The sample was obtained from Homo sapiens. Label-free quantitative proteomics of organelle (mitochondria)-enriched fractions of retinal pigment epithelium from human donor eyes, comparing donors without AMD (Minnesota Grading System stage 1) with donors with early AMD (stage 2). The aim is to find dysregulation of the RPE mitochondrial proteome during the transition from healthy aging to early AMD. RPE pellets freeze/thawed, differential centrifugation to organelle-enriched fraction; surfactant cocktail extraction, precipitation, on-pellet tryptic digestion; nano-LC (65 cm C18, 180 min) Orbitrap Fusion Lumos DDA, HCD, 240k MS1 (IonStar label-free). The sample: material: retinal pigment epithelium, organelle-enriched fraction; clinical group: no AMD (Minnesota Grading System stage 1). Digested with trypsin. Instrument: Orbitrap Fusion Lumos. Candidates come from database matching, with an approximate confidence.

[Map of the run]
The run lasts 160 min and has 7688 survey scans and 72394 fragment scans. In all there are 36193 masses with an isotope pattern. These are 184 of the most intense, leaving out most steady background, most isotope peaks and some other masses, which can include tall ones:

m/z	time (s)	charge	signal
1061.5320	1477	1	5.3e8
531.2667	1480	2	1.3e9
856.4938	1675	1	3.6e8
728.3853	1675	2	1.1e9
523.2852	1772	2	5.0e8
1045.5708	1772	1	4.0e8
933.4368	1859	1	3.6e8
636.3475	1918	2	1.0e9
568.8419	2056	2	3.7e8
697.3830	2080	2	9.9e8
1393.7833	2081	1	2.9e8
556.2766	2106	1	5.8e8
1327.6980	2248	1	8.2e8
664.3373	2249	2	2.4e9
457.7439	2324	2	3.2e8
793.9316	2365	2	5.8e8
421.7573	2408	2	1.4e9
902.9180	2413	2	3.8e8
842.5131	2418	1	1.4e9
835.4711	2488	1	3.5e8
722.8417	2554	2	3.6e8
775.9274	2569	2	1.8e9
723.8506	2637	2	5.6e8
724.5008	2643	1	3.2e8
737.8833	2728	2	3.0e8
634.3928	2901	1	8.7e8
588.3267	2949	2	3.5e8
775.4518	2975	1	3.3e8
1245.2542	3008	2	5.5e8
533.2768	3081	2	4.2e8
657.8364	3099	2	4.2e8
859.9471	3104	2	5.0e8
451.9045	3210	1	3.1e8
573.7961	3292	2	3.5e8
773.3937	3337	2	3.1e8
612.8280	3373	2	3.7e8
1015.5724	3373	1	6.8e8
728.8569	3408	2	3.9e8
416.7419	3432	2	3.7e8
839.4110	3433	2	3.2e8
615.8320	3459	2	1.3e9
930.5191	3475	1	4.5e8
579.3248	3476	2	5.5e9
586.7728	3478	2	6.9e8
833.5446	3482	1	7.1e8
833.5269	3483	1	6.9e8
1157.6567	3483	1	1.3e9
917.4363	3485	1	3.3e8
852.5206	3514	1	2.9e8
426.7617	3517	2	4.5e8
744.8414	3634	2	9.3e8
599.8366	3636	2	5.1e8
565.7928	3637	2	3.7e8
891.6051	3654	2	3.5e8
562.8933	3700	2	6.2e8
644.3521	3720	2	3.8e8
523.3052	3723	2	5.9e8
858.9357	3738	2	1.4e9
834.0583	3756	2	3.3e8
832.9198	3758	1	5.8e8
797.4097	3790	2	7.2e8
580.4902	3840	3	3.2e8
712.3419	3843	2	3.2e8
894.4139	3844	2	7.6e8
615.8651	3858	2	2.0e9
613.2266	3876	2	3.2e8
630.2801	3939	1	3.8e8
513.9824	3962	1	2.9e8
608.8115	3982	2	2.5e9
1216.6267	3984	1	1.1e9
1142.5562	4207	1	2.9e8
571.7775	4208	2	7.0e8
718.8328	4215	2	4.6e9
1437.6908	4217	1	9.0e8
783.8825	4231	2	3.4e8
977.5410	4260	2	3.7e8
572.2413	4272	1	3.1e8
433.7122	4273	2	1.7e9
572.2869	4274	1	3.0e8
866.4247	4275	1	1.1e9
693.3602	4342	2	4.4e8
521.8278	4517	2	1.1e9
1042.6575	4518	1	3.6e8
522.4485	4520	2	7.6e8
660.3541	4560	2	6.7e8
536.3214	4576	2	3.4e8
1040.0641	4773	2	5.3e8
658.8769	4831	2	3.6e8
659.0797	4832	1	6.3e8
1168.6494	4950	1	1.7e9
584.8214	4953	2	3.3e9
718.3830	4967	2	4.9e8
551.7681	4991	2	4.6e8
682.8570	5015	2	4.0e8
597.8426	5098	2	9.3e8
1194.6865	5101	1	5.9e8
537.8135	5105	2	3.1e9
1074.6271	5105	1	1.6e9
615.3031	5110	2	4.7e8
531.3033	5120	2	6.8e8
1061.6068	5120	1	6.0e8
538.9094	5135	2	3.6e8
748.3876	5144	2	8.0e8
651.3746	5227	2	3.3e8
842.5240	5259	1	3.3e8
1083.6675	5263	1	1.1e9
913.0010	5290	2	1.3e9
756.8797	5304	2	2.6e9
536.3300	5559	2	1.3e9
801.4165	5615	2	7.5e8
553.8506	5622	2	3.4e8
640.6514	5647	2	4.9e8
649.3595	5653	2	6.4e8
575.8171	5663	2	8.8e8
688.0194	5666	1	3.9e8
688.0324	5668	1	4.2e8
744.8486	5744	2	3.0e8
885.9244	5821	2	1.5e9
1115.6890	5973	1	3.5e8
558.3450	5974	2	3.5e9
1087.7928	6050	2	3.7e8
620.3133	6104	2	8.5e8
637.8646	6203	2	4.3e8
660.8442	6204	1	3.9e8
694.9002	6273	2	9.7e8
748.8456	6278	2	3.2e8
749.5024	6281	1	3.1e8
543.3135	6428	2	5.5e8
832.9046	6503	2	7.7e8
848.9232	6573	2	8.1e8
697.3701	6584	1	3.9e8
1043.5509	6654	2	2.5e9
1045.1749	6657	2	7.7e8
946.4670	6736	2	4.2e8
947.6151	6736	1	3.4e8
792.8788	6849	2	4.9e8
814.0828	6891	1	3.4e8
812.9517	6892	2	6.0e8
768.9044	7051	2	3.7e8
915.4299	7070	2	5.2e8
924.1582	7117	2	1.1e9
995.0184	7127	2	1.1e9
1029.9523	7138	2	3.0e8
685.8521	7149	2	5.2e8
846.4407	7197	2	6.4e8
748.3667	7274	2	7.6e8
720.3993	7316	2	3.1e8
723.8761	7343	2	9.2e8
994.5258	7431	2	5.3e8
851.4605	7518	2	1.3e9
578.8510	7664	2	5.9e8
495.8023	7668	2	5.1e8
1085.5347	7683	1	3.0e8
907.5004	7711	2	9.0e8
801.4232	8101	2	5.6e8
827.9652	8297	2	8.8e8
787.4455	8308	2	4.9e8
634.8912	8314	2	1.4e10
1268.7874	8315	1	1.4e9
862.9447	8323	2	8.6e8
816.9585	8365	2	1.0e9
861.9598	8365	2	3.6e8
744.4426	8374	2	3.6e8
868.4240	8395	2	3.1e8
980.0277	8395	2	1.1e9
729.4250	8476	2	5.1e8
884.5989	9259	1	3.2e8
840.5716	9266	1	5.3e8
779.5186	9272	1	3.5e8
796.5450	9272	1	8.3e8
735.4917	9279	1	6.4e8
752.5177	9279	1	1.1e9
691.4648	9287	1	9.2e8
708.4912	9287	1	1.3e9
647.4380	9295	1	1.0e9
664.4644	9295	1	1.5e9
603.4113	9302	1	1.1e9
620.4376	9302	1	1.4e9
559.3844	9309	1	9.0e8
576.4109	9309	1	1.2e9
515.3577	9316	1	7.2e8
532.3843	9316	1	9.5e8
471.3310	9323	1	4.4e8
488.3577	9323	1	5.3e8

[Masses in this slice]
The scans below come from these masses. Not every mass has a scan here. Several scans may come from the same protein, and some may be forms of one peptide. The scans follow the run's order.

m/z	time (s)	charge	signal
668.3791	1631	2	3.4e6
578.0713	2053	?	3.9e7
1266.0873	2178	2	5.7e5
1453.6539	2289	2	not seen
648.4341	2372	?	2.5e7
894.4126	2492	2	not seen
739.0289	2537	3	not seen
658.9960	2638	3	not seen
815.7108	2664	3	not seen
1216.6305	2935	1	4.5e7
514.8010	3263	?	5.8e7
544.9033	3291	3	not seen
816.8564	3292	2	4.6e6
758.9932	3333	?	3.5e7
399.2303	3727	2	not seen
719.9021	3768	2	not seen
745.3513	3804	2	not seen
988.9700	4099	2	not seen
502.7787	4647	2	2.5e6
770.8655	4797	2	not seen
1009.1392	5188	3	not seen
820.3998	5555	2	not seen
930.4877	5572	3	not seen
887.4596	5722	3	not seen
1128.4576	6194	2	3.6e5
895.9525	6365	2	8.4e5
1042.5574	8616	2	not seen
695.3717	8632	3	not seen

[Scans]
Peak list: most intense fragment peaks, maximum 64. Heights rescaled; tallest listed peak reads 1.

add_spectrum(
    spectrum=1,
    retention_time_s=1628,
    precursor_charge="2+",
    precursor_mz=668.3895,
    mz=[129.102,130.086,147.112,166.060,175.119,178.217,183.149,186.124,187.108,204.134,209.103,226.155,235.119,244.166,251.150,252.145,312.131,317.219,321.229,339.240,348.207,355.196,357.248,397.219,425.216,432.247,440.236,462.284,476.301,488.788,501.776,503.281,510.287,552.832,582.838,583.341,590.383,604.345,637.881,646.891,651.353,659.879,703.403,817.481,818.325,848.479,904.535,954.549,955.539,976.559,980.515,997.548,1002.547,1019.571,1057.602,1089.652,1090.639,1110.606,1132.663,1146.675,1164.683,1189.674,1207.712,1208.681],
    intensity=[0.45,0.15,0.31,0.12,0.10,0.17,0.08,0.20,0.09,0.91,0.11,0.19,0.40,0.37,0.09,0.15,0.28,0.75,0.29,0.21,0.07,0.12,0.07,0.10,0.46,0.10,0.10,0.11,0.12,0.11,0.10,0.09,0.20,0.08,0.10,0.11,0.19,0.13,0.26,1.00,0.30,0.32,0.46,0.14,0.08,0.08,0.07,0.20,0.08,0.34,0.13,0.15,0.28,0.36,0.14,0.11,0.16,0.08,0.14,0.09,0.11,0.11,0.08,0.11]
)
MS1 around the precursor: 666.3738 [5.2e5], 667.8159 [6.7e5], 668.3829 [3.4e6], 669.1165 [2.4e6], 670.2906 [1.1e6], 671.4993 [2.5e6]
Likeliest peptide: KPIHR[Deamidated]SLADIGK
Conf.: 0.90
From: Electrogenic sodium bicarbonate cotransporter 4 (SLC4A5, Q9BY07)
Fragment ions: y1-H2O 129.102 | y1-NH3 130.086 | y1 147.112 | y2-H2O 186.124 | y2-NH3 187.108 | y2 204.134 | b2 226.155 | internal IH 251.150 | y3 317.219 | b3-H2O 321.229 | b3 339.240 | internal PIH 348.207 | y4 432.247 | b4 476.301 | b9-NH3^2+ 501.776 | y5 503.281 | b9^2+ 510.287 | y11^2+ 604.345 | parent-NH3^2+ 659.879 | y7 703.403 | b8 904.535 | y9-NH3 980.515 | y9 997.548 | b9-NH3 1002.547 | b9 1019.571 | b10 1132.663 | b11 1189.674

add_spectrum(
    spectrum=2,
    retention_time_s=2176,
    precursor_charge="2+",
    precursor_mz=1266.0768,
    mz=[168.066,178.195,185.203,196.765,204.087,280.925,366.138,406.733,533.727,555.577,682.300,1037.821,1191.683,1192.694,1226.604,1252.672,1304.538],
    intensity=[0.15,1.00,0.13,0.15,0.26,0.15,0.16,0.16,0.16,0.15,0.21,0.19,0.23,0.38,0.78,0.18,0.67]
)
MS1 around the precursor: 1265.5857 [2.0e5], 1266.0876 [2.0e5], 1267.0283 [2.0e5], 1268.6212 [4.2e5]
Likeliest peptide: no confident match

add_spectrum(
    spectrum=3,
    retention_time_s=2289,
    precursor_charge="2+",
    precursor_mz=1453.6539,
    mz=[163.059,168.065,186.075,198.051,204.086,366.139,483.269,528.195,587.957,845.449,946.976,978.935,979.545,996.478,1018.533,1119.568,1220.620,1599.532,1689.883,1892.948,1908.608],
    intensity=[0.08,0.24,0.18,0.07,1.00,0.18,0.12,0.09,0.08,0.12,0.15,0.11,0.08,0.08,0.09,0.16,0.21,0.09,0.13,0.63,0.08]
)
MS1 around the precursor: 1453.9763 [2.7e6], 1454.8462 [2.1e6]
Likeliest peptide: LEN[Glycan:HexNAc2Hex5]ITTGTYTIHAQK
Conf.: 0.90
From: BOS complex subunit NOMO2 (NOMO2, Q5JPE7) (or a close relative)
Fragment ions: HexNAc-2H2O 168.065 | HexNAc-H2O 186.075 | HexNAc 204.086 | HexHexNAc 366.139 | y4 483.269 | Hex2HexNAc 528.195 | Y0^2+ 845.449 | Y1^2+ 946.976 | y9 1018.533 | y10 1119.568 | y11 1220.620 | Y0 1689.883 | Y1 1892.948

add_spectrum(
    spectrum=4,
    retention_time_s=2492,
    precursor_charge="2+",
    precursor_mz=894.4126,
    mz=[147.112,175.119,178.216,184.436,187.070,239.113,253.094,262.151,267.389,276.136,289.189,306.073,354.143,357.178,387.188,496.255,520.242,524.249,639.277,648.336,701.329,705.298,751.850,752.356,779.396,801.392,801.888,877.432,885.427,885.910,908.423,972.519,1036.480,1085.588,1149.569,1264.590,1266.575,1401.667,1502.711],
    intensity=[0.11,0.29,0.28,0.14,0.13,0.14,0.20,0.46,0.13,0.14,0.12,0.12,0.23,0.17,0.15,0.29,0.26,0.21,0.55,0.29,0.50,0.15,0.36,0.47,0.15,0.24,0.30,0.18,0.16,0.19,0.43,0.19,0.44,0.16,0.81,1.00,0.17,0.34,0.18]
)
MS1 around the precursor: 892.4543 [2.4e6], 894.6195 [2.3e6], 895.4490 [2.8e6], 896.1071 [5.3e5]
Likeliest peptide: ADVTHDLQEMKEESR
Conf.: 0.99
From: Solute carrier family 2, facilitated glucose transporter member 1 (SLC2A1, P11166)
Fragment ions: y1 175.119 | b2 187.070 | internal TH 239.113 | internal HD 253.094 | y2 262.151 | internal THD 354.143 | internal DLQ 357.178 | b4 387.188 | a5 496.255 | y4 520.242 | b5 524.249 | b6 639.277 | y5 648.336 | y11^2+ 701.329 | y12^2+ 751.850 | b7 752.356 | y13^2+ 801.392 | y13^2+ M+1 801.888 | parent-H2O^2+ 885.427 | parent-NH3^2+ 885.910 | y7 908.423 | y8 1036.480 | y9 1149.569 | y10 1264.590 | y11 1401.667 | y12 1502.711

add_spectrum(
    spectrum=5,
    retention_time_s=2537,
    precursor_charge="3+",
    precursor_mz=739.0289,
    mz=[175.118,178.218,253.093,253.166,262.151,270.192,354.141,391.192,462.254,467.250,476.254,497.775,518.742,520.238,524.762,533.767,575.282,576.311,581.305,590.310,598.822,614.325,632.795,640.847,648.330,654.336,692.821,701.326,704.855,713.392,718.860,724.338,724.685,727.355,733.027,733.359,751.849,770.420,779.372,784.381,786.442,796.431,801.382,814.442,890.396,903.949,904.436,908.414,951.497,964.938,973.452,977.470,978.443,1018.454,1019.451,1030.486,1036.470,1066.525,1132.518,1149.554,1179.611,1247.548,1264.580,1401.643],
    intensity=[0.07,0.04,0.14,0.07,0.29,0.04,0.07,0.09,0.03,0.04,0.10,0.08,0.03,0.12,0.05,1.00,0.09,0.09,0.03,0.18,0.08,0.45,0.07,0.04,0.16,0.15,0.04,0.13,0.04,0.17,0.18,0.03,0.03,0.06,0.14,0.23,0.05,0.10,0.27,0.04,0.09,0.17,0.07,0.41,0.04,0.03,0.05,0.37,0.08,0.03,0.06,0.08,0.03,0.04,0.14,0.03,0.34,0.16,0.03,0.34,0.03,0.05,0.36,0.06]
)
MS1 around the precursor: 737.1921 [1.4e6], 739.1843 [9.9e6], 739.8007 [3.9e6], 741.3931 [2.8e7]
Against scan 4, this peptide measures about 427.25 Da heavier. The peaks in common include that scan's y7, y8, y9, y10, y11, y11^2+, y12^2+ and y13^2+. Moved by the same mass: that scan's b2 to 614.325 (b6 here), b4 to 814.442 (b8 here), b5 to 951.497 (b9 here), b6 to 1066.525 (b10 here), b7 to 1179.611 (b11 here).
Likeliest peptide: LRGTADVTHDLQEMKEESR
Conf.: 0.99
From: Solute carrier family 2, facilitated glucose transporter member 1 (SLC2A1, P11166)
Fragment ions: y1 175.118 | internal HD 253.093 | b2-NH3 253.166 | y2 262.151 | b2 270.192 | internal THD 354.141 | y3 391.192 | b9-H2O^2+ 467.250 | b9^2+ 476.254 | y8^2+ 518.742 | y4 520.238 | b10-H2O^2+ 524.762 | b10^2+ 533.767 | y9^2+ 575.282 | b11-H2O^2+ 581.305 | b11^2+ 590.310 | b6 614.325 | y10^2+ 632.795 | y5 648.330 | b12^2+ 654.336 | y11^2+ 701.326 | b7 713.392 | b13^2+ 718.860 | parent-H2O^3+ 733.027 | parent-NH3^3+ 733.359 | y12^2+ 751.849 | y6 779.372 | b14^2+ 784.381 | a8 786.442 | b8-H2O 796.431 | y13^2+ 801.382 | b8 814.442 | y7-H2O 890.396 | b16-H2O^2+ 903.949 | b16-NH3^2+ 904.436 | y7 908.414 | b9 951.497 | y17-NH3^2+ 964.938 | y17^2+ 973.452 | b17^2+ 977.470 | y8-H2O 1018.454 | y8-NH3 1019.451 | y8 1036.470 | b10 1066.525 | y9 1149.554 | b11 1179.611 | y10-NH3 1247.548 | y10 1264.580 | y11 1401.643

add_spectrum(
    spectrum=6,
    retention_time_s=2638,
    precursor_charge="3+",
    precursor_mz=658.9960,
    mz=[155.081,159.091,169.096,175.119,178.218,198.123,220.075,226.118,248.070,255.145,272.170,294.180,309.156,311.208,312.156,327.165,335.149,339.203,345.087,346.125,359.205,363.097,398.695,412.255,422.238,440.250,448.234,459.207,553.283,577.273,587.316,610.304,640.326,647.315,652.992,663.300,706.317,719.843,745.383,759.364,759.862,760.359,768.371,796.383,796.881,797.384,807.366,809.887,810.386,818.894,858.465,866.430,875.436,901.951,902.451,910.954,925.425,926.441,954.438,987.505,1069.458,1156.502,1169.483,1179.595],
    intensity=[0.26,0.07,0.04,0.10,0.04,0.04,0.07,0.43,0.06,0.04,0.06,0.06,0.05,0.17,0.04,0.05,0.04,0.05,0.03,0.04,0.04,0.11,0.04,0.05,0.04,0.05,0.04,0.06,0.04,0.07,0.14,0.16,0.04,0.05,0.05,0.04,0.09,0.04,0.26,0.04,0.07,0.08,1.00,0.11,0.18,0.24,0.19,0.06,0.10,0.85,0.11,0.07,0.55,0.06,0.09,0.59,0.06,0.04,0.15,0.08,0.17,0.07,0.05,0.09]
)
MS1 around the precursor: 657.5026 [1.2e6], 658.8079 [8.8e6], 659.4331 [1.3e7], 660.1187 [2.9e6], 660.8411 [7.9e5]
Likeliest peptide: GPALTPIRDEEWGGHSPR
Conf.: 0.99
From: Lipolysis-stimulated lipoprotein receptor (LSR, Q86X29)
Fragment ions: b2 155.081 | immonium W 159.091 | internal PA 169.096 | y1 175.119 | a3 198.123 | b3 226.118 | y2-NH3 255.145 | y2 272.170 | a4 311.208 | b4 339.203 | y3 359.205 | y7^2+ 398.695 | a5 412.255 | b5-H2O 422.238 | b5 440.250 | y5 553.283 | y6 610.304 | parent-H2O^3+ 652.992 | y11^2+ 663.300 | y12^2+ 719.843 | y13-H2O^2+ 759.364 | y13-NH3^2+ 759.862 | y13-NH3^2+ M+1 760.359 | y13^2+ 768.371 | y7 796.383 | y14-H2O^2+ 809.887 | y14-NH3^2+ 810.386 | y14^2+ 818.894 | y15-H2O^2+ 866.430 | y15^2+ 875.436 | y16-H2O^2+ 901.951 | y16-H2O^2+ M+1 902.451 | y16^2+ 910.954 | y8 925.425 | b11 1179.595
Probably mixed in: C[Carbamidomethyl]SDFTEEIC[Carbamidomethyl]R/2 at m/z 658.76, with b2 248.070 | y2 335.149 | b3 363.097 | y3 448.234 | y4 577.273 | y5 706.317 | y6 807.366 | y7 954.438 | y8 1069.458

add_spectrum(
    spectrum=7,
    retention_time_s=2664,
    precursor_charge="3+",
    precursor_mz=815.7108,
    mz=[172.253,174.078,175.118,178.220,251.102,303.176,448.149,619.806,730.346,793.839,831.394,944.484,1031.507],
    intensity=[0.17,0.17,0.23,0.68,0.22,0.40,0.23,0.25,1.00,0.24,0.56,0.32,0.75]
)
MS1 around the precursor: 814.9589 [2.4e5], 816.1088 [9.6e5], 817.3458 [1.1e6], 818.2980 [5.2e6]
Likeliest peptide: LC[Carbamidomethyl]HAQSRSMN[Deamidated]DISLTPNTDQR
Conf.: 0.75
Other possibilities: LC[Carbamidomethyl]HAQ[Deamidated]SRSMNDISLTPNTDQR (0.15)
From: Electrogenic sodium bicarbonate cotransporter 4 (SLC4A5, Q9BY07)
Fragment ions (best match): y1 175.118 | y2 303.176 | y6 730.346 | y7 831.394 | y8 944.484 | y9 1031.507

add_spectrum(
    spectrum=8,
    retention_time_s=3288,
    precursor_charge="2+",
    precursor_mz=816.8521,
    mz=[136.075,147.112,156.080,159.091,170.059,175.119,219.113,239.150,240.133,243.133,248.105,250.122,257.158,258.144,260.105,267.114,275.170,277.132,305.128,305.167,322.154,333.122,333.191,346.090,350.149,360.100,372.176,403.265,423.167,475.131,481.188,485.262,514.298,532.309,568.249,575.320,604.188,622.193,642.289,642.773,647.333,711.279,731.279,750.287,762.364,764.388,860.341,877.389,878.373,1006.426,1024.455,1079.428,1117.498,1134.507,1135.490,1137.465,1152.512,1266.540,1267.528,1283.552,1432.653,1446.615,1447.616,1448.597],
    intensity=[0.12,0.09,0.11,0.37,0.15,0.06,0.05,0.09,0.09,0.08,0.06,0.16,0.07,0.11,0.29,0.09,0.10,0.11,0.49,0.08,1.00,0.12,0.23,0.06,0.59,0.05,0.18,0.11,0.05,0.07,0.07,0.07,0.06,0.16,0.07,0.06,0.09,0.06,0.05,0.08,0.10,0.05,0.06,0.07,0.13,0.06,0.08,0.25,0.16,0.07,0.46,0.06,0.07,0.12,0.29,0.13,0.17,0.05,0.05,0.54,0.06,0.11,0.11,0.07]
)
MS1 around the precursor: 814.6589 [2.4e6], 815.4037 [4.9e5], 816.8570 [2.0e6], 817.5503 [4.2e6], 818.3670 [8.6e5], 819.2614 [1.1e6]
Likeliest peptide: WYMQFDDDEKQK
Conf.: 0.99
From: AP-2 complex subunit sigma (AP2S1, P53680)
Fragment ions: immonium Y 136.075 | y1 147.112 | immonium W 159.091 | y2-H2O 257.158 | y2-NH3 258.144 | internal MQ 260.105 | y2 275.170 | a2 322.154 | internal DDD 346.090 | b2 350.149 | internal DDE 360.100 | y3 403.265 | internal YMQ 423.167 | internal DDDE 475.131 | b3 481.188 | y4-H2O 514.298 | y4 532.309 | y9-NH3^2+ 568.249 | y5 647.333 | y6 762.364 | y7 877.389 | y8 1024.455 | y9-H2O 1134.507 | y9-NH3 1135.490 | y9 1152.512 | y10 1283.552 | y11 1446.615 | y11 M+1 1447.616

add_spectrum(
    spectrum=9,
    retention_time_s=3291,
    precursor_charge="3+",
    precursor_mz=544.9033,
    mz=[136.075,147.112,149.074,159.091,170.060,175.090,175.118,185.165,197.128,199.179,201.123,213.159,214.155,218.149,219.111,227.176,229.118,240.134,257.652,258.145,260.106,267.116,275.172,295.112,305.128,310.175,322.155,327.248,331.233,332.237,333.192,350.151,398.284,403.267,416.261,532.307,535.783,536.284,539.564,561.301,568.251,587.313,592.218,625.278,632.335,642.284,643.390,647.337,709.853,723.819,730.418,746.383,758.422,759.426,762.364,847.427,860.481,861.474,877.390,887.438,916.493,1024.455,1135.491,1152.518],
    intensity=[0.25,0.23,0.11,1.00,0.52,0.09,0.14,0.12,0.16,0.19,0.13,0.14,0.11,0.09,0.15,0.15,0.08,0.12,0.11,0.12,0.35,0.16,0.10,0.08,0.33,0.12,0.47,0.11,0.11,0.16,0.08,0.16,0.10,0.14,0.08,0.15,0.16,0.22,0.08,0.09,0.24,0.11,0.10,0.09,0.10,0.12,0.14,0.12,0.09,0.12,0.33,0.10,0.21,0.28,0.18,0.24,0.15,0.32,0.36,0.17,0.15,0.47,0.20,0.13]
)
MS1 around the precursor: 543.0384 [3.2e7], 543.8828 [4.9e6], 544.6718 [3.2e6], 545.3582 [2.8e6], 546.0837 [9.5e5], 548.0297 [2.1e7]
Same neutral mass as scan 8, in a different charge state and at about the same time. The peaks in common include scan 8's y2, y3, y4, y5, y6, y7, y8 and y9.
Likeliest peptide: WYMQFDDDEKQK
Conf.: 0.99
From: AP-2 complex subunit sigma (AP2S1, P53680)
Fragment ions: immonium Y 136.075 | y1 147.112 | immonium W 159.091 | y4-H2O^2+ 257.652 | y2-NH3 258.145 | internal MQ 260.106 | internal YM-CO 267.116 | y2 275.172 | internal YM 295.112 | a2 322.155 | b2 350.151 | y3 403.267 | y4 532.307 | y9-NH3^2+ 568.251 | b4-NH3 592.218 | y10^2+ 642.284 | y5 647.337 | y11^2+ 723.819 | y6 762.364 | y7 877.390 | y8 1024.455 | y9-NH3 1135.491 | y9 1152.518

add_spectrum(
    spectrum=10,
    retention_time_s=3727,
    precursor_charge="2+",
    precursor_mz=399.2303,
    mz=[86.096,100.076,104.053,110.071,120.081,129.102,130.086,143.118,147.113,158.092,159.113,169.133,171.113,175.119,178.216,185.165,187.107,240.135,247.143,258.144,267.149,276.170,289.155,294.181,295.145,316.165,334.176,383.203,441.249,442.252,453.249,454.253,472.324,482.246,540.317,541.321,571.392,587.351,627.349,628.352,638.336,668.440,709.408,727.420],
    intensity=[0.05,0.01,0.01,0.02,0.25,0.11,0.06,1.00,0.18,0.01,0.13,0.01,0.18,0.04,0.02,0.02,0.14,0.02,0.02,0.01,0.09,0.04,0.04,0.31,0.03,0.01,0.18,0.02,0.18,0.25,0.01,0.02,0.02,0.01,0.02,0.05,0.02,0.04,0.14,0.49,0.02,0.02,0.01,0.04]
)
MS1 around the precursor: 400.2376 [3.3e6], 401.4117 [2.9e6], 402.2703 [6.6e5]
Likeliest peptide: AVSVFFK
Conf.: 0.99
From: Monocarboxylate transporter 4 (SLC16A3, O15427)
Fragment ions: immonium F 120.081 | y1-H2O 129.102 | y1-NH3 130.086 | a2 143.118 | y1 147.113 | internal VS-CO 159.113 | b2 171.113 | internal VS 187.107 | b3-H2O 240.135 | internal VF 247.143 | b3 258.144 | internal FF-CO 267.149 | y2-H2O 276.170 | y2 294.181 | internal FF 295.145 | internal SVF-H2O 316.165 | internal SVF 334.176 | y3 441.249 | y4 540.317 | y5 627.349

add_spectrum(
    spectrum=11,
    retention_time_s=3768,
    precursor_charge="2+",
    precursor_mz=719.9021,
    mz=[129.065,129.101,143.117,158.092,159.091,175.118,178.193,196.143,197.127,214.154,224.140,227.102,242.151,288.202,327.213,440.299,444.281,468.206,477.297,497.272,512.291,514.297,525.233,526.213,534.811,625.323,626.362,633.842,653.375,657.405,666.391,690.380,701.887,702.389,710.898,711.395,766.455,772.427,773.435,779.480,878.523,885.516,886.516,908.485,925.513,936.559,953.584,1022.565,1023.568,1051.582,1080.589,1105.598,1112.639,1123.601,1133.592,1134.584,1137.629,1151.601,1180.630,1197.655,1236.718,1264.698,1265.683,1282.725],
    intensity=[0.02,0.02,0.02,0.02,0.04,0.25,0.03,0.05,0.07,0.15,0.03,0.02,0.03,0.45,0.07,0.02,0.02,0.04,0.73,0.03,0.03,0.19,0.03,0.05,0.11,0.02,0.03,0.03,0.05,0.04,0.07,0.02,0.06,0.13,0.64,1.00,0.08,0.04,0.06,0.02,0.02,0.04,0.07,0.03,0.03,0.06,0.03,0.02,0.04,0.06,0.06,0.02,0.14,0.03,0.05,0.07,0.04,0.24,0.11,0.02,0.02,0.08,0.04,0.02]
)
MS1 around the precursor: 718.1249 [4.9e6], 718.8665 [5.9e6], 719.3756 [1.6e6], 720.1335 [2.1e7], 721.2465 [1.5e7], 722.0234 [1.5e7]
Likeliest peptide: QIEDGLLRPELR
Conf.: 0.99
From: Electrogenic sodium bicarbonate cotransporter 4 (SLC4A5, Q9BY07)
Fragment ions: y1-NH3 158.092 | y1 175.118 | a2 214.154 | b2-H2O 224.140 | internal PE 227.102 | b2 242.151 | y2 288.202 | internal GLLR 440.299 | b4-H2O 468.206 | y8^2+ 477.297 | y4-NH3 497.272 | y4 514.297 | b5-H2O 525.233 | b5-NH3 526.213 | y9^2+ 534.811 | y5-NH3 653.375 | parent-H2O^2+ 710.898 | parent-NH3^2+ 711.395 | y6-NH3 766.455 | b8-NH3 908.485 | b8 925.513 | y8-NH3 936.559 | y8 953.584 | b9 1022.565 | y9-NH3 1051.582 | a10 1123.601 | b10-H2O 1133.592 | b10-NH3 1134.584 | b10 1151.601 | y10-NH3 1180.630 | y10 1197.655 | b11 1264.698

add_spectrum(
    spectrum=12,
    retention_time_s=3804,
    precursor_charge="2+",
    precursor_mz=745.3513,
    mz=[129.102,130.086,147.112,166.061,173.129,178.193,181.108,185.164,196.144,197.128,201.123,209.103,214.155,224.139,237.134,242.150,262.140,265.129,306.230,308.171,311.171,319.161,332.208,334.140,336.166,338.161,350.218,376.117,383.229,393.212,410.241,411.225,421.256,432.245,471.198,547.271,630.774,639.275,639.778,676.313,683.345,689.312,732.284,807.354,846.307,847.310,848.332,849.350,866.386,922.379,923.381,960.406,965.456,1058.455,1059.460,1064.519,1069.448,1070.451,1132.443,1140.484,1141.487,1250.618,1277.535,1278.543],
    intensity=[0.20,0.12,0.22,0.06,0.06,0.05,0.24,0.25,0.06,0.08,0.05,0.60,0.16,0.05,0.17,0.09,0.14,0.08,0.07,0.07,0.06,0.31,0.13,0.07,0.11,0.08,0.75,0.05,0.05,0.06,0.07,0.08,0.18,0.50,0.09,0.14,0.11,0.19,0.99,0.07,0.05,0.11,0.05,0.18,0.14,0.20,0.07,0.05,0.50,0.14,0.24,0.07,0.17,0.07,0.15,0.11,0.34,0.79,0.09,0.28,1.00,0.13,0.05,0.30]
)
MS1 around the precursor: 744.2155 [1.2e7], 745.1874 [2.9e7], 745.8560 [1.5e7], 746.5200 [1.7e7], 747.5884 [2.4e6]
Likeliest peptide: IVHAFDMEDLGDK
Conf.: 0.99
From: CDGSH iron-sulfur domain-containing protein 1 (CISD1, Q9NZ45)
Fragment ions: y1-H2O 129.102 | y1-NH3 130.086 | y1 147.112 | a2 185.164 | y2 262.140 | internal VHA 308.171 | y3 319.161 | b3-H2O 332.208 | internal AFD 334.140 | b3 350.218 | internal DME 376.117 | b4 421.256 | y4 432.245 | internal HAFD 471.198 | y5 547.271 | y11^2+ 639.275 | y6 676.313 | b6 683.345 | y7 807.354 | y8 922.379 | b9 1058.455 | y9 1069.448 | y10 1140.484 | y11 1277.535

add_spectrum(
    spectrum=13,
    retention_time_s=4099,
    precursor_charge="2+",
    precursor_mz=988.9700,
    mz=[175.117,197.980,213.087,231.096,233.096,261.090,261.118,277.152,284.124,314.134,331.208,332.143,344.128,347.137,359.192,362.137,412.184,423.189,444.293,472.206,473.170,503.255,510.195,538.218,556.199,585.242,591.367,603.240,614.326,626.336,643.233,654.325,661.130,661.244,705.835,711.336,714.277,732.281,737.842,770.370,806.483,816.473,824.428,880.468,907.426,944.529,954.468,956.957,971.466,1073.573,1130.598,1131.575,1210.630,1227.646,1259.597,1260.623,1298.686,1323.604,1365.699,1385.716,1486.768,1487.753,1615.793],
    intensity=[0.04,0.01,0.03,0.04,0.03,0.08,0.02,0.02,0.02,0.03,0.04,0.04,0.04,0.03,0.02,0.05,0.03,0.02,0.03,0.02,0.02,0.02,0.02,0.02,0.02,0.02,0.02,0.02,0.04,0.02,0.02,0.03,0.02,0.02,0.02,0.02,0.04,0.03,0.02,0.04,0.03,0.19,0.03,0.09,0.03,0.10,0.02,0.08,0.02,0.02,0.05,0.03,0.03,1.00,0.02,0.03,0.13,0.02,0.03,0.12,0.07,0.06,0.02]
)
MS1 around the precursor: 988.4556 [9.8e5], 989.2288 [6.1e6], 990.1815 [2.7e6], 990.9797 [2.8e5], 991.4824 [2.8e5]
Likeliest peptide: METETSAPGEQPQFLGVR
Conf.: 0.99
From: Electrogenic sodium bicarbonate cotransporter 4 (SLC4A5, Q9BY07)
Fragment ions: y1 175.117 | internal ET-H2O 213.087 | internal ET 231.096 | a2 233.096 | b2 261.090 | internal PGE 284.124 | internal TET-H2O 314.134 | y3 331.208 | internal TET 332.143 | b3-H2O 344.128 | b3 362.137 | internal PGEQ 412.184 | y4 444.293 | b4-H2O 473.170 | y5 591.367 | y11^2+ 614.326 | b6-H2O 661.244 | b7-H2O 732.281 | y7 816.473 | y8 944.529 | y9 1073.573 | y10 1130.598 | y11-NH3 1210.630 | y11 1227.646 | y12 1298.686 | y13 1385.716 | y14 1486.768 | y15 1615.793

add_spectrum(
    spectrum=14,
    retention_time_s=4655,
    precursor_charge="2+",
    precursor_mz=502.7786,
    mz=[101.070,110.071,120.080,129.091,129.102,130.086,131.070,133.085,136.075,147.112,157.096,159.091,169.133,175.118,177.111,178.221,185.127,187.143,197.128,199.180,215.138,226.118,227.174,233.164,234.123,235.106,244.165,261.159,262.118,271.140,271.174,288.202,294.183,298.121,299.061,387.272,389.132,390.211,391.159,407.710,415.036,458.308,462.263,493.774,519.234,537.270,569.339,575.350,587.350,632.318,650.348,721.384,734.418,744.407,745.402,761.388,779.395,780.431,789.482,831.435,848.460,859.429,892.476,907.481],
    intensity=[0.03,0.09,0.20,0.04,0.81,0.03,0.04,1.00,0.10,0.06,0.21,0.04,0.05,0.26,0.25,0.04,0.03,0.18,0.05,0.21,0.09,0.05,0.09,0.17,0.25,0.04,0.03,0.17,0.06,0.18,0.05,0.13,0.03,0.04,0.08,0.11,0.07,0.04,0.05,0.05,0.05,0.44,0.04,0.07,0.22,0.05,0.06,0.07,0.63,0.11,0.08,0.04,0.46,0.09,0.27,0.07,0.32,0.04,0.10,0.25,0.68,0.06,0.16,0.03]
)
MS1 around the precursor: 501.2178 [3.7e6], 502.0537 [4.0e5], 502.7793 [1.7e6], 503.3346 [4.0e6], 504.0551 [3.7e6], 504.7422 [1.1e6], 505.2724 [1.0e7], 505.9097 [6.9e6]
Likeliest peptide: GVNFEAVLR
Conf.: 0.99
From: Transmembrane and coiled-coil domain-containing protein 3 (TMCO3, Q6UWJ1)
Fragment ions: immonium F 120.080 | a2 129.102 | b2 157.096 | y1 175.118 | internal NF-CO 234.123 | internal NF 262.118 | b3 271.140 | y2-NH3 271.174 | y2 288.202 | y3 387.272 | internal NFE 391.159 | y4 458.308 | parent-H2O^2+ 493.774 | y5-H2O 569.339 | y5 587.350 | y6 734.418 | y7-NH3 831.435 | y7 848.460

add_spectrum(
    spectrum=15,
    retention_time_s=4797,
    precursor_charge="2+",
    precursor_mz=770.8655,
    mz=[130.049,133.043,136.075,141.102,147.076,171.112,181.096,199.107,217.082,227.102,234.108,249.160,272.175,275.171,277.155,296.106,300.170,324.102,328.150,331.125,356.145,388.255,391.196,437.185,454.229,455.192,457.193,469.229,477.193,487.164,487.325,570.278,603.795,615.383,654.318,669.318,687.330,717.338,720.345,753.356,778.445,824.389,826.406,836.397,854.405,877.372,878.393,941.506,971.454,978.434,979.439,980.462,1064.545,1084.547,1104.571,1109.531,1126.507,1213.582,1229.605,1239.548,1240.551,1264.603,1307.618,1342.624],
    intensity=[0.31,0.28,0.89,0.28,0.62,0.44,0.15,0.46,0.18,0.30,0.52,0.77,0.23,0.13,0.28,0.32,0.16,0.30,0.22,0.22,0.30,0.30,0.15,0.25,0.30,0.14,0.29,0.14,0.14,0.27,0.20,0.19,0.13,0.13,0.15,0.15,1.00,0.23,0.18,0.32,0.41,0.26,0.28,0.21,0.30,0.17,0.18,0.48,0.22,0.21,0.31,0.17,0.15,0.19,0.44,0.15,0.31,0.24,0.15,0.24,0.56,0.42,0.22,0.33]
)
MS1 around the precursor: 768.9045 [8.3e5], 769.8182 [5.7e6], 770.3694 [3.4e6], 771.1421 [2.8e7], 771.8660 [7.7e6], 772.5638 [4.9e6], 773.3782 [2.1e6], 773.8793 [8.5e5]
Likeliest peptide: TPEELFHPLGADSQ
Conf.: 0.99
From: Solute carrier family 2, facilitated glucose transporter member 1 (SLC2A1, P11166)
Fragment ions: y1-NH3 130.049 | y1 147.076 | a2 171.112 | b2-H2O 181.096 | b2 199.107 | y2-NH3 217.082 | internal PE 227.102 | y2 234.108 | b3 328.150 | y3-H2O 331.125 | internal PEE 356.145 | internal PLGAD 454.229 | b4 457.193 | internal PEEL 469.229 | y5 477.193 | b5 570.278 | b12^2+ 654.318 | y7-H2O 669.318 | y7 687.330 | b6 717.338 | y13^2+ 720.345 | internal PEELFH 753.356 | y8 824.389 | a7 826.406 | b7-H2O 836.397 | b7 854.405 | y9 971.454 | b9 1064.545 | y10 1084.547 | y11 1213.582 | b12 1307.618 | y12 1342.624

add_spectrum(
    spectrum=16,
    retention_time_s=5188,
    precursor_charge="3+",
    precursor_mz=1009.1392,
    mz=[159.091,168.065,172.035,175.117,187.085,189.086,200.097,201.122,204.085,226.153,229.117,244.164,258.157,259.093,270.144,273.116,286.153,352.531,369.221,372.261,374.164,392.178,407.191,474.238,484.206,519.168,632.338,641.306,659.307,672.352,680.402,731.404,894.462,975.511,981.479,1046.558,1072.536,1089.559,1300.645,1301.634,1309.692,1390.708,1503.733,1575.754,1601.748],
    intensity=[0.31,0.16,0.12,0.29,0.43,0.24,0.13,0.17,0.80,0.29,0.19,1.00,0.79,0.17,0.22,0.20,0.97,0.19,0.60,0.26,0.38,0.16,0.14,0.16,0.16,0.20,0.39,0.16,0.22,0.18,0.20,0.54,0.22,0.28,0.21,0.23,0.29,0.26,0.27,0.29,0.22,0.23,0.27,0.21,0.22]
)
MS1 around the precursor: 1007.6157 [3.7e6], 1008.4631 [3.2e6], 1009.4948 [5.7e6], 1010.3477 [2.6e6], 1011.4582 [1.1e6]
Likeliest peptide: VWTSGQVEEYDLDADDINSR[Deamidated]VEMKPK
Conf.: 0.40
From: Aquaporin-1 (AQP1, P29972), if the peptide is right
Fragment ions: immonium W 159.091 | internal TS 189.086 | internal VE-CO 201.122 | y2-H2O 226.153 | internal VE 229.117 | y2 244.164 | a2 258.157 | internal EE 259.093 | internal SGQ 273.116 | b2 286.153 | y3 372.261 | internal TSGQ 374.164 | internal YDL 392.178 | b4 474.238 | y5 632.338 | b6-H2O 641.306 | b6 659.307 | y6 731.404 | y8 975.511 | y9-NH3 1072.536 | y9 1089.559 | y11-NH3 1300.645 | y13 1503.733 | y14-NH3 1601.748

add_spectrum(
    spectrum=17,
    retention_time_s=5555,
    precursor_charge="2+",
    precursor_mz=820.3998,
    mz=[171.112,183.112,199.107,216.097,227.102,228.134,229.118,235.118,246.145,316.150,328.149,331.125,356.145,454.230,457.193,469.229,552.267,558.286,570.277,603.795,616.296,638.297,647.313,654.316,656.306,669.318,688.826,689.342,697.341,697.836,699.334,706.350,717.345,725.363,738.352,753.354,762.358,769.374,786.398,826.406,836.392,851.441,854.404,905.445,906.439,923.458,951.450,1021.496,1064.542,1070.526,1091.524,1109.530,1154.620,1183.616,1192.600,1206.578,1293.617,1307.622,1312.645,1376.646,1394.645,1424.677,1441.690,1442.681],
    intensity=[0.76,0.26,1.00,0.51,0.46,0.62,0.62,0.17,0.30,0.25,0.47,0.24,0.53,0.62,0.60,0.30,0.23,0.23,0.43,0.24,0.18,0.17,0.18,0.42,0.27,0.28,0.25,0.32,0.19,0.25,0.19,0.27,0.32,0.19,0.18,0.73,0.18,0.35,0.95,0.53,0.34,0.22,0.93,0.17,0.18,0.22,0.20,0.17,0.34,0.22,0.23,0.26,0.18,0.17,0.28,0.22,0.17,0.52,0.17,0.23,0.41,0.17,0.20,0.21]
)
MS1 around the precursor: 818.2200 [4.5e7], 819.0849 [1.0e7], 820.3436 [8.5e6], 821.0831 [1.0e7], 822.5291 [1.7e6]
Relative to scan 15, the neutral mass is about 99.07 Da heavier. Recurring here: that scan's b3, b4, b5, b6, b7, b9, b12 and b12^2+. Moved by the same mass: that scan's y1 to 246.145 (y2 here), y7 to 786.398 (y8 here), y8 to 923.458 (y9 here), y9 to 1070.526 (y10 here), y10 to 1183.616 (y11 here).
Likeliest peptide: TPEELFHPLGADSQV
Conf.: 0.99
From: Solute carrier family 2, facilitated glucose transporter member 1 (SLC2A1, P11166)
Fragment ions: a2 171.112 | b2 199.107 | internal SQ 216.097 | internal PE 227.102 | y2-H2O 228.134 | y2-NH3 229.118 | internal HP 235.118 | y2 246.145 | y3-NH3 316.150 | b3 328.149 | internal DSQ 331.125 | internal PEE 356.145 | internal PLGAD 454.230 | b4 457.193 | internal PEEL 469.229 | b5-H2O 552.267 | b5 570.277 | internal PEELF 616.296 | b12^2+ 654.316 | b13-H2O^2+ 688.826 | y7 689.342 | b13^2+ 697.836 | b6-H2O 699.334 | b6 717.345 | b14-NH3^2+ 753.354 | y8-NH3 769.374 | y8 786.398 | a7 826.406 | b7-H2O 836.392 | b7 854.404 | y9-H2O 905.445 | y9-NH3 906.439 | y9 923.458 | b8 951.450 | b9 1064.542 | y10 1070.526 | y11 1183.616 | b11 1192.600 | b12 1307.622 | y12 1312.645 | b13-H2O 1376.646 | b13 1394.645 | y13-NH3 1424.677 | y13 1441.690 | y13 M+1 1442.681

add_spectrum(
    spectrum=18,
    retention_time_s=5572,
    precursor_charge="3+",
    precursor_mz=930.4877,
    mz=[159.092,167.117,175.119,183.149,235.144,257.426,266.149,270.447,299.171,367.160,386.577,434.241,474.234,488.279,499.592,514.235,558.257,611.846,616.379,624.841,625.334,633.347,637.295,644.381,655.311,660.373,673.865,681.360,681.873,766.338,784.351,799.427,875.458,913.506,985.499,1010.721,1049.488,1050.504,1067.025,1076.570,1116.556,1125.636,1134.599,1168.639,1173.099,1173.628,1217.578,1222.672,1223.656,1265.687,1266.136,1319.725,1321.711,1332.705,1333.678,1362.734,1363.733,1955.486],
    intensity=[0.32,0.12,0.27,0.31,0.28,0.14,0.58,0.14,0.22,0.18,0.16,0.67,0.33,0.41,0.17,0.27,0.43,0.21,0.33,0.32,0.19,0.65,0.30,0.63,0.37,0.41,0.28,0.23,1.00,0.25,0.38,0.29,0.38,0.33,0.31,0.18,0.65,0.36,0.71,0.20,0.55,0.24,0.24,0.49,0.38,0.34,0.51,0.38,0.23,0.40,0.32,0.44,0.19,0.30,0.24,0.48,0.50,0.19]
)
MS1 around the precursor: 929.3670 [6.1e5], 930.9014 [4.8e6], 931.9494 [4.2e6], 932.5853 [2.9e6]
Likeliest peptide: EPPPAYEPPAPAPLPPPSAPSLQPSR[Deamidated]K
Conf.: 0.40
From: Secretory carrier-associated membrane protein 3 (SCAMP3, O14828), if the peptide is right
Fragment ions: internal PPA 266.149 | internal PPAPA 434.241 | b5-H2O 474.234 | y4 488.279 | internal PPAYE 558.257 | y12-NH3^2+ 624.841 | y12^2+ 633.347 | b6-H2O 637.295 | b6 655.311 | y13^2+ 681.873 | b7-H2O 766.338 | b7 784.351 | y7-NH3 799.427 | y8 913.506 | b10 1049.488 | y11 1168.639 | b12 1217.578 | y12 1265.687 | y26-H2O^2+ 1321.711 | y13 1362.734 | y13 M+1 1363.733

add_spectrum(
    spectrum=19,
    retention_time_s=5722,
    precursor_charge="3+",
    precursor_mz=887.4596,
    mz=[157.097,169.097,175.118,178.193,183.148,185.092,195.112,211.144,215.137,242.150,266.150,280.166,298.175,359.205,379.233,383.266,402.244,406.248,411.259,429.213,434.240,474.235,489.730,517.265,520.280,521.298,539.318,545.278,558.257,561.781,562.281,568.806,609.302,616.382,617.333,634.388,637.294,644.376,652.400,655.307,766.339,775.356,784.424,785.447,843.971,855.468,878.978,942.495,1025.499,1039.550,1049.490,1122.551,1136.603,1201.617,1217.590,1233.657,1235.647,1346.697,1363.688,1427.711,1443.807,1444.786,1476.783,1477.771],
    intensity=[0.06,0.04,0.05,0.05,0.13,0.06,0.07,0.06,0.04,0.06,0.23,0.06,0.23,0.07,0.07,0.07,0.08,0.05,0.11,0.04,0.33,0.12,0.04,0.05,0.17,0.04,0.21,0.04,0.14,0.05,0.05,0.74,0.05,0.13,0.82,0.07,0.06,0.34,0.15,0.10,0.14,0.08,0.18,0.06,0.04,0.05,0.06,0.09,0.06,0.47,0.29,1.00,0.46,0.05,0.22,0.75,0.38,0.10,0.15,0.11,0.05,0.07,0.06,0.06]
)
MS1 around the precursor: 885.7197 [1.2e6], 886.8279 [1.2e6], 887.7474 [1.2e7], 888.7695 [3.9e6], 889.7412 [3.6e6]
Likeliest peptide: EPPPAYEPPAPAPLPPPSAPSLQPSR
Conf.: 0.90
From: Secretory carrier-associated membrane protein 3 (SCAMP3, O14828)
Fragment ions: internal PS-CO 157.097 | internal PA 169.097 | y1 175.118 | internal PL-CO 183.148 | internal PS 185.092 | internal PP 195.112 | internal PL 211.144 | internal LQ 242.150 | internal PPA 266.150 | internal PSL-H2O 280.166 | internal PSL 298.175 | y3 359.205 | internal PAPL 379.233 | internal PPAY 429.213 | internal PPAPA 434.240 | b5-H2O 474.235 | y10^2+ 520.280 | internal PPAYE 558.257 | y11^2+ 568.806 | y12^2+ 617.333 | b6-H2O 637.294 | b6 655.307 | b7-H2O 766.339 | y7 784.424 | y8 855.468 | y9 942.495 | y10 1039.550 | b10 1049.490 | y11 1136.603 | b12 1217.590 | y12 1233.657 | b14 1427.711 | y14 1443.807

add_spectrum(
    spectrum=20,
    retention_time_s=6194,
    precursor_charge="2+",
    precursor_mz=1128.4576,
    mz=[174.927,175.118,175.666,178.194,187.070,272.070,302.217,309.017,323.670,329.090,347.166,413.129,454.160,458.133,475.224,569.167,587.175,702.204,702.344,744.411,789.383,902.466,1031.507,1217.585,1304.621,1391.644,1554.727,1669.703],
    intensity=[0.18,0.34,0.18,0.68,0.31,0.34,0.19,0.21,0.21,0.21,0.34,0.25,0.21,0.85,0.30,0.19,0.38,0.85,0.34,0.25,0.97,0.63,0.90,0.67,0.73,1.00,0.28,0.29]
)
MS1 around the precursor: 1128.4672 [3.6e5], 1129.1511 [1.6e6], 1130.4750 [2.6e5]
Likeliest peptide: [Gln->pyro-Glu]-QC[Carbamidomethyl]GEEDYSSWELSNLQGDR
Conf.: 0.99
From: VPS10 domain-containing receptor SorCS2 (SORCS2, Q96PQ0)
Fragment ions: y1 175.118 | internal GE 187.070 | b2 272.070 | b3 329.090 | y3 347.166 | b4 458.133 | y4 475.224 | b5-H2O 569.167 | b5 587.175 | b6 702.204 | y6 702.344 | y7 789.383 | y8 902.466 | y9 1031.507 | y10 1217.585 | y11 1304.621 | y12 1391.644 | y13 1554.727

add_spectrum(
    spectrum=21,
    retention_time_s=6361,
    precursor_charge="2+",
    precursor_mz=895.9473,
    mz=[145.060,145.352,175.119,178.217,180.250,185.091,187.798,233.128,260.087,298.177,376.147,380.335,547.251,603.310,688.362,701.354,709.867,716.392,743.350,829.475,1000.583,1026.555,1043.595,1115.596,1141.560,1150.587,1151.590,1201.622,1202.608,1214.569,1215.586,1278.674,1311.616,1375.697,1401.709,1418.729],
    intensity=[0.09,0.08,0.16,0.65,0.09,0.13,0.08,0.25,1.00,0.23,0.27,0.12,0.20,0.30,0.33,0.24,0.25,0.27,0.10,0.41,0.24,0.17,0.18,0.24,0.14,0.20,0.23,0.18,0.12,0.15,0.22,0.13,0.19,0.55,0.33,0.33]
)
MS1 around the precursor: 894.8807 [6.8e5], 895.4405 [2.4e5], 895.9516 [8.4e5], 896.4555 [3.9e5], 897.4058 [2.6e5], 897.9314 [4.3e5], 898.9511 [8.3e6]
Likeliest peptide: SGDLPYDGRLLEEAVR selected as M+1
Conf.: 0.70
From: Lipolysis-stimulated lipoprotein receptor (LSR, Q86X29), if the peptide is right
Fragment ions: b2 145.060 | y1 175.119 | b3 260.087 | internal PYD 376.147 | y5 603.310 | y6 716.392 | y7 829.475

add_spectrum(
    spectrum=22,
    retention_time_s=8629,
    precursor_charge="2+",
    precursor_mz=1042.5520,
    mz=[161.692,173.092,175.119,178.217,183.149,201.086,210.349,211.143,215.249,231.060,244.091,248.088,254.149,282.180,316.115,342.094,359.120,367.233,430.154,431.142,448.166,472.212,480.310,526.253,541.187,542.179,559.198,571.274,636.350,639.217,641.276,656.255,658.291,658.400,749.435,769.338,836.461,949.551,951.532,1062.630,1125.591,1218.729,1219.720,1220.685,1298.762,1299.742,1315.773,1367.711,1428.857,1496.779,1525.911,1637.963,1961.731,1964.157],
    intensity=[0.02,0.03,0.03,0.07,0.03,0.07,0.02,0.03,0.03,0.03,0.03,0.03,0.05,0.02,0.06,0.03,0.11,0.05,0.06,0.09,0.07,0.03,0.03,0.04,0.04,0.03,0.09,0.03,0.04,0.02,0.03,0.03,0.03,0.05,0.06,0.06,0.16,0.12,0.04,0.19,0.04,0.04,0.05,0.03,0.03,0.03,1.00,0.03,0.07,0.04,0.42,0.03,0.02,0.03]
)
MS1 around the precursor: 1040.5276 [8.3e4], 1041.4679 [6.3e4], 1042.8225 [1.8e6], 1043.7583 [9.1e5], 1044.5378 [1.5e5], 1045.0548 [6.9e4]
Likeliest peptide: AEDDQPLPGVLLSLSGGLFR
Conf.: 0.99
From: BOS complex subunit NOMO2 (NOMO2, Q5JPE7) (or a close relative)
Fragment ions: a2 173.092 | y1 175.119 | internal PL-CO 183.149 | b2 201.086 | internal PL 211.143 | internal DD 231.060 | internal DQ 244.091 | internal PGV 254.149 | b3 316.115 | internal DDQ 359.120 | internal LPGV 367.233 | b4 431.142 | b5-H2O 541.187 | b5-NH3 542.179 | b5 559.198 | y6 636.350 | b6-NH3 639.217 | b6 656.255 | y13^2+ 658.400 | y7 749.435 | b7 769.338 | y8 836.461 | y9 949.551 | y10 1062.630 | y12 1218.729 | y13-NH3 1298.762 | y13 1315.773 | y14 1428.857 | y15 1525.911

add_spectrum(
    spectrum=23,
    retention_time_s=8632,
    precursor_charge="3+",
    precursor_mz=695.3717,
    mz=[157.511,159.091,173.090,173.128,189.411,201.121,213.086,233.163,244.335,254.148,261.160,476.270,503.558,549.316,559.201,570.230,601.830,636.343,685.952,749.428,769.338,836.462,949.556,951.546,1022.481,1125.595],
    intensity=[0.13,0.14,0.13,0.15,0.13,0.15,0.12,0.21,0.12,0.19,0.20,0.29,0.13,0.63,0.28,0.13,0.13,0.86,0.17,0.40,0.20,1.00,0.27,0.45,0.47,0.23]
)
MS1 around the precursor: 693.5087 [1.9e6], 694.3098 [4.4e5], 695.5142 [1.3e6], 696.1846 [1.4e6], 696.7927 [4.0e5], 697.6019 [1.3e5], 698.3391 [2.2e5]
The same neutral mass as scan 22, at another charge and at about the same time. Shared peaks include that scan's b5, b7, y6, y7, y8 and y9.
Likeliest peptide: AEDDQPLPGVLLSLSGGLFR
Conf.: 0.90
From: BOS complex subunit NOMO2 (NOMO2, Q5JPE7) (or a close relative)
Fragment ions: a2 173.090 | internal LF-CO 233.163 | internal PGV 254.148 | internal LF 261.160 | y5 549.316 | b5 559.201 | y6 636.343 | y7 749.428 | b7 769.338 | y8 836.462 | y9 949.556 | b10 1022.481

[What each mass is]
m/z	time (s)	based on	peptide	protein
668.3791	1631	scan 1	KPIHR[Deamidated]SLADIGK	SLC4A5
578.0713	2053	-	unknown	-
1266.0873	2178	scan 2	unknown	-
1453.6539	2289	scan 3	LEN[Glycan:HexNAc2Hex5]ITTGTYTIHAQK	NOMO2 (or a close relative)
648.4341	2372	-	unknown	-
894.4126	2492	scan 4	ADVTHDLQEMKEESR	SLC2A1
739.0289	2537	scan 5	LRGTADVTHDLQEMKEESR	SLC2A1
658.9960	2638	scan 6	GPALTPIRDEEWGGHSPR	LSR
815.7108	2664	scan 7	LC[Carbamidomethyl]HAQSRSMN[Deamidated]DISLTPNTDQR (uncertain)	SLC4A5
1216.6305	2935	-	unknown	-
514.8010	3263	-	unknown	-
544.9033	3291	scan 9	WYMQFDDDEKQK	AP2S1
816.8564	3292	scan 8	WYMQFDDDEKQK	AP2S1
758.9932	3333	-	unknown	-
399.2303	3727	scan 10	AVSVFFK	SLC16A3
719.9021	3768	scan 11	QIEDGLLRPELR	SLC4A5
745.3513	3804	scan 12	IVHAFDMEDLGDK	CISD1
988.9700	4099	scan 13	METETSAPGEQPQFLGVR	SLC4A5
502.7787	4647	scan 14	GVNFEAVLR	TMCO3
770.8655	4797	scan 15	TPEELFHPLGADSQ	SLC2A1
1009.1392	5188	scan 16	VWTSGQVEEYDLDADDINSR[Deamidated]VEMKPK (only a guess)	AQP1, if the peptide is right
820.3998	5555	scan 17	TPEELFHPLGADSQV	SLC2A1
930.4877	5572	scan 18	EPPPAYEPPAPAPLPPPSAPSLQPSR[Deamidated]K (only a guess)	SCAMP3, if the peptide is right
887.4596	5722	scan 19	EPPPAYEPPAPAPLPPPSAPSLQPSR	SCAMP3
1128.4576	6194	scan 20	[Gln->pyro-Glu]-QC[Carbamidomethyl]GEEDYSSWELSNLQGDR	SORCS2
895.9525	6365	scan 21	SGDLPYDGRLLEEAVR selected as M+1 (uncertain)	LSR, if the peptide is right
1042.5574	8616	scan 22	AEDDQPLPGVLLSLSGGLFR	NOMO2 (or a close relative)
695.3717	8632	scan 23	AEDDQPLPGVLLSLSGGLFR	NOMO2 (or a close relative)

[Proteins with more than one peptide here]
- Scans 1, 7, 11 and 13: 4 peptides of Electrogenic sodium bicarbonate cotransporter 4 (SLC4A5, Q9BY07). These scans cover residues 194-205, 222-233, 270-290 and 908-925 of its 1137 residues.
- Scans 3, 22 and 23: 2 peptides of BOS complex subunit NOMO2 (NOMO2, Q5JPE7). These scans cover residues 367-381 and 884-903 of its 1267 residues. Each could also come from a close relative.
- Scans 4, 5, 15 and 17: 4 peptides of Solute carrier family 2, facilitated glucose transporter member 1 (SLC2A1, P11166). These scans cover residues 231-249 and 478-492 of its 492 residues.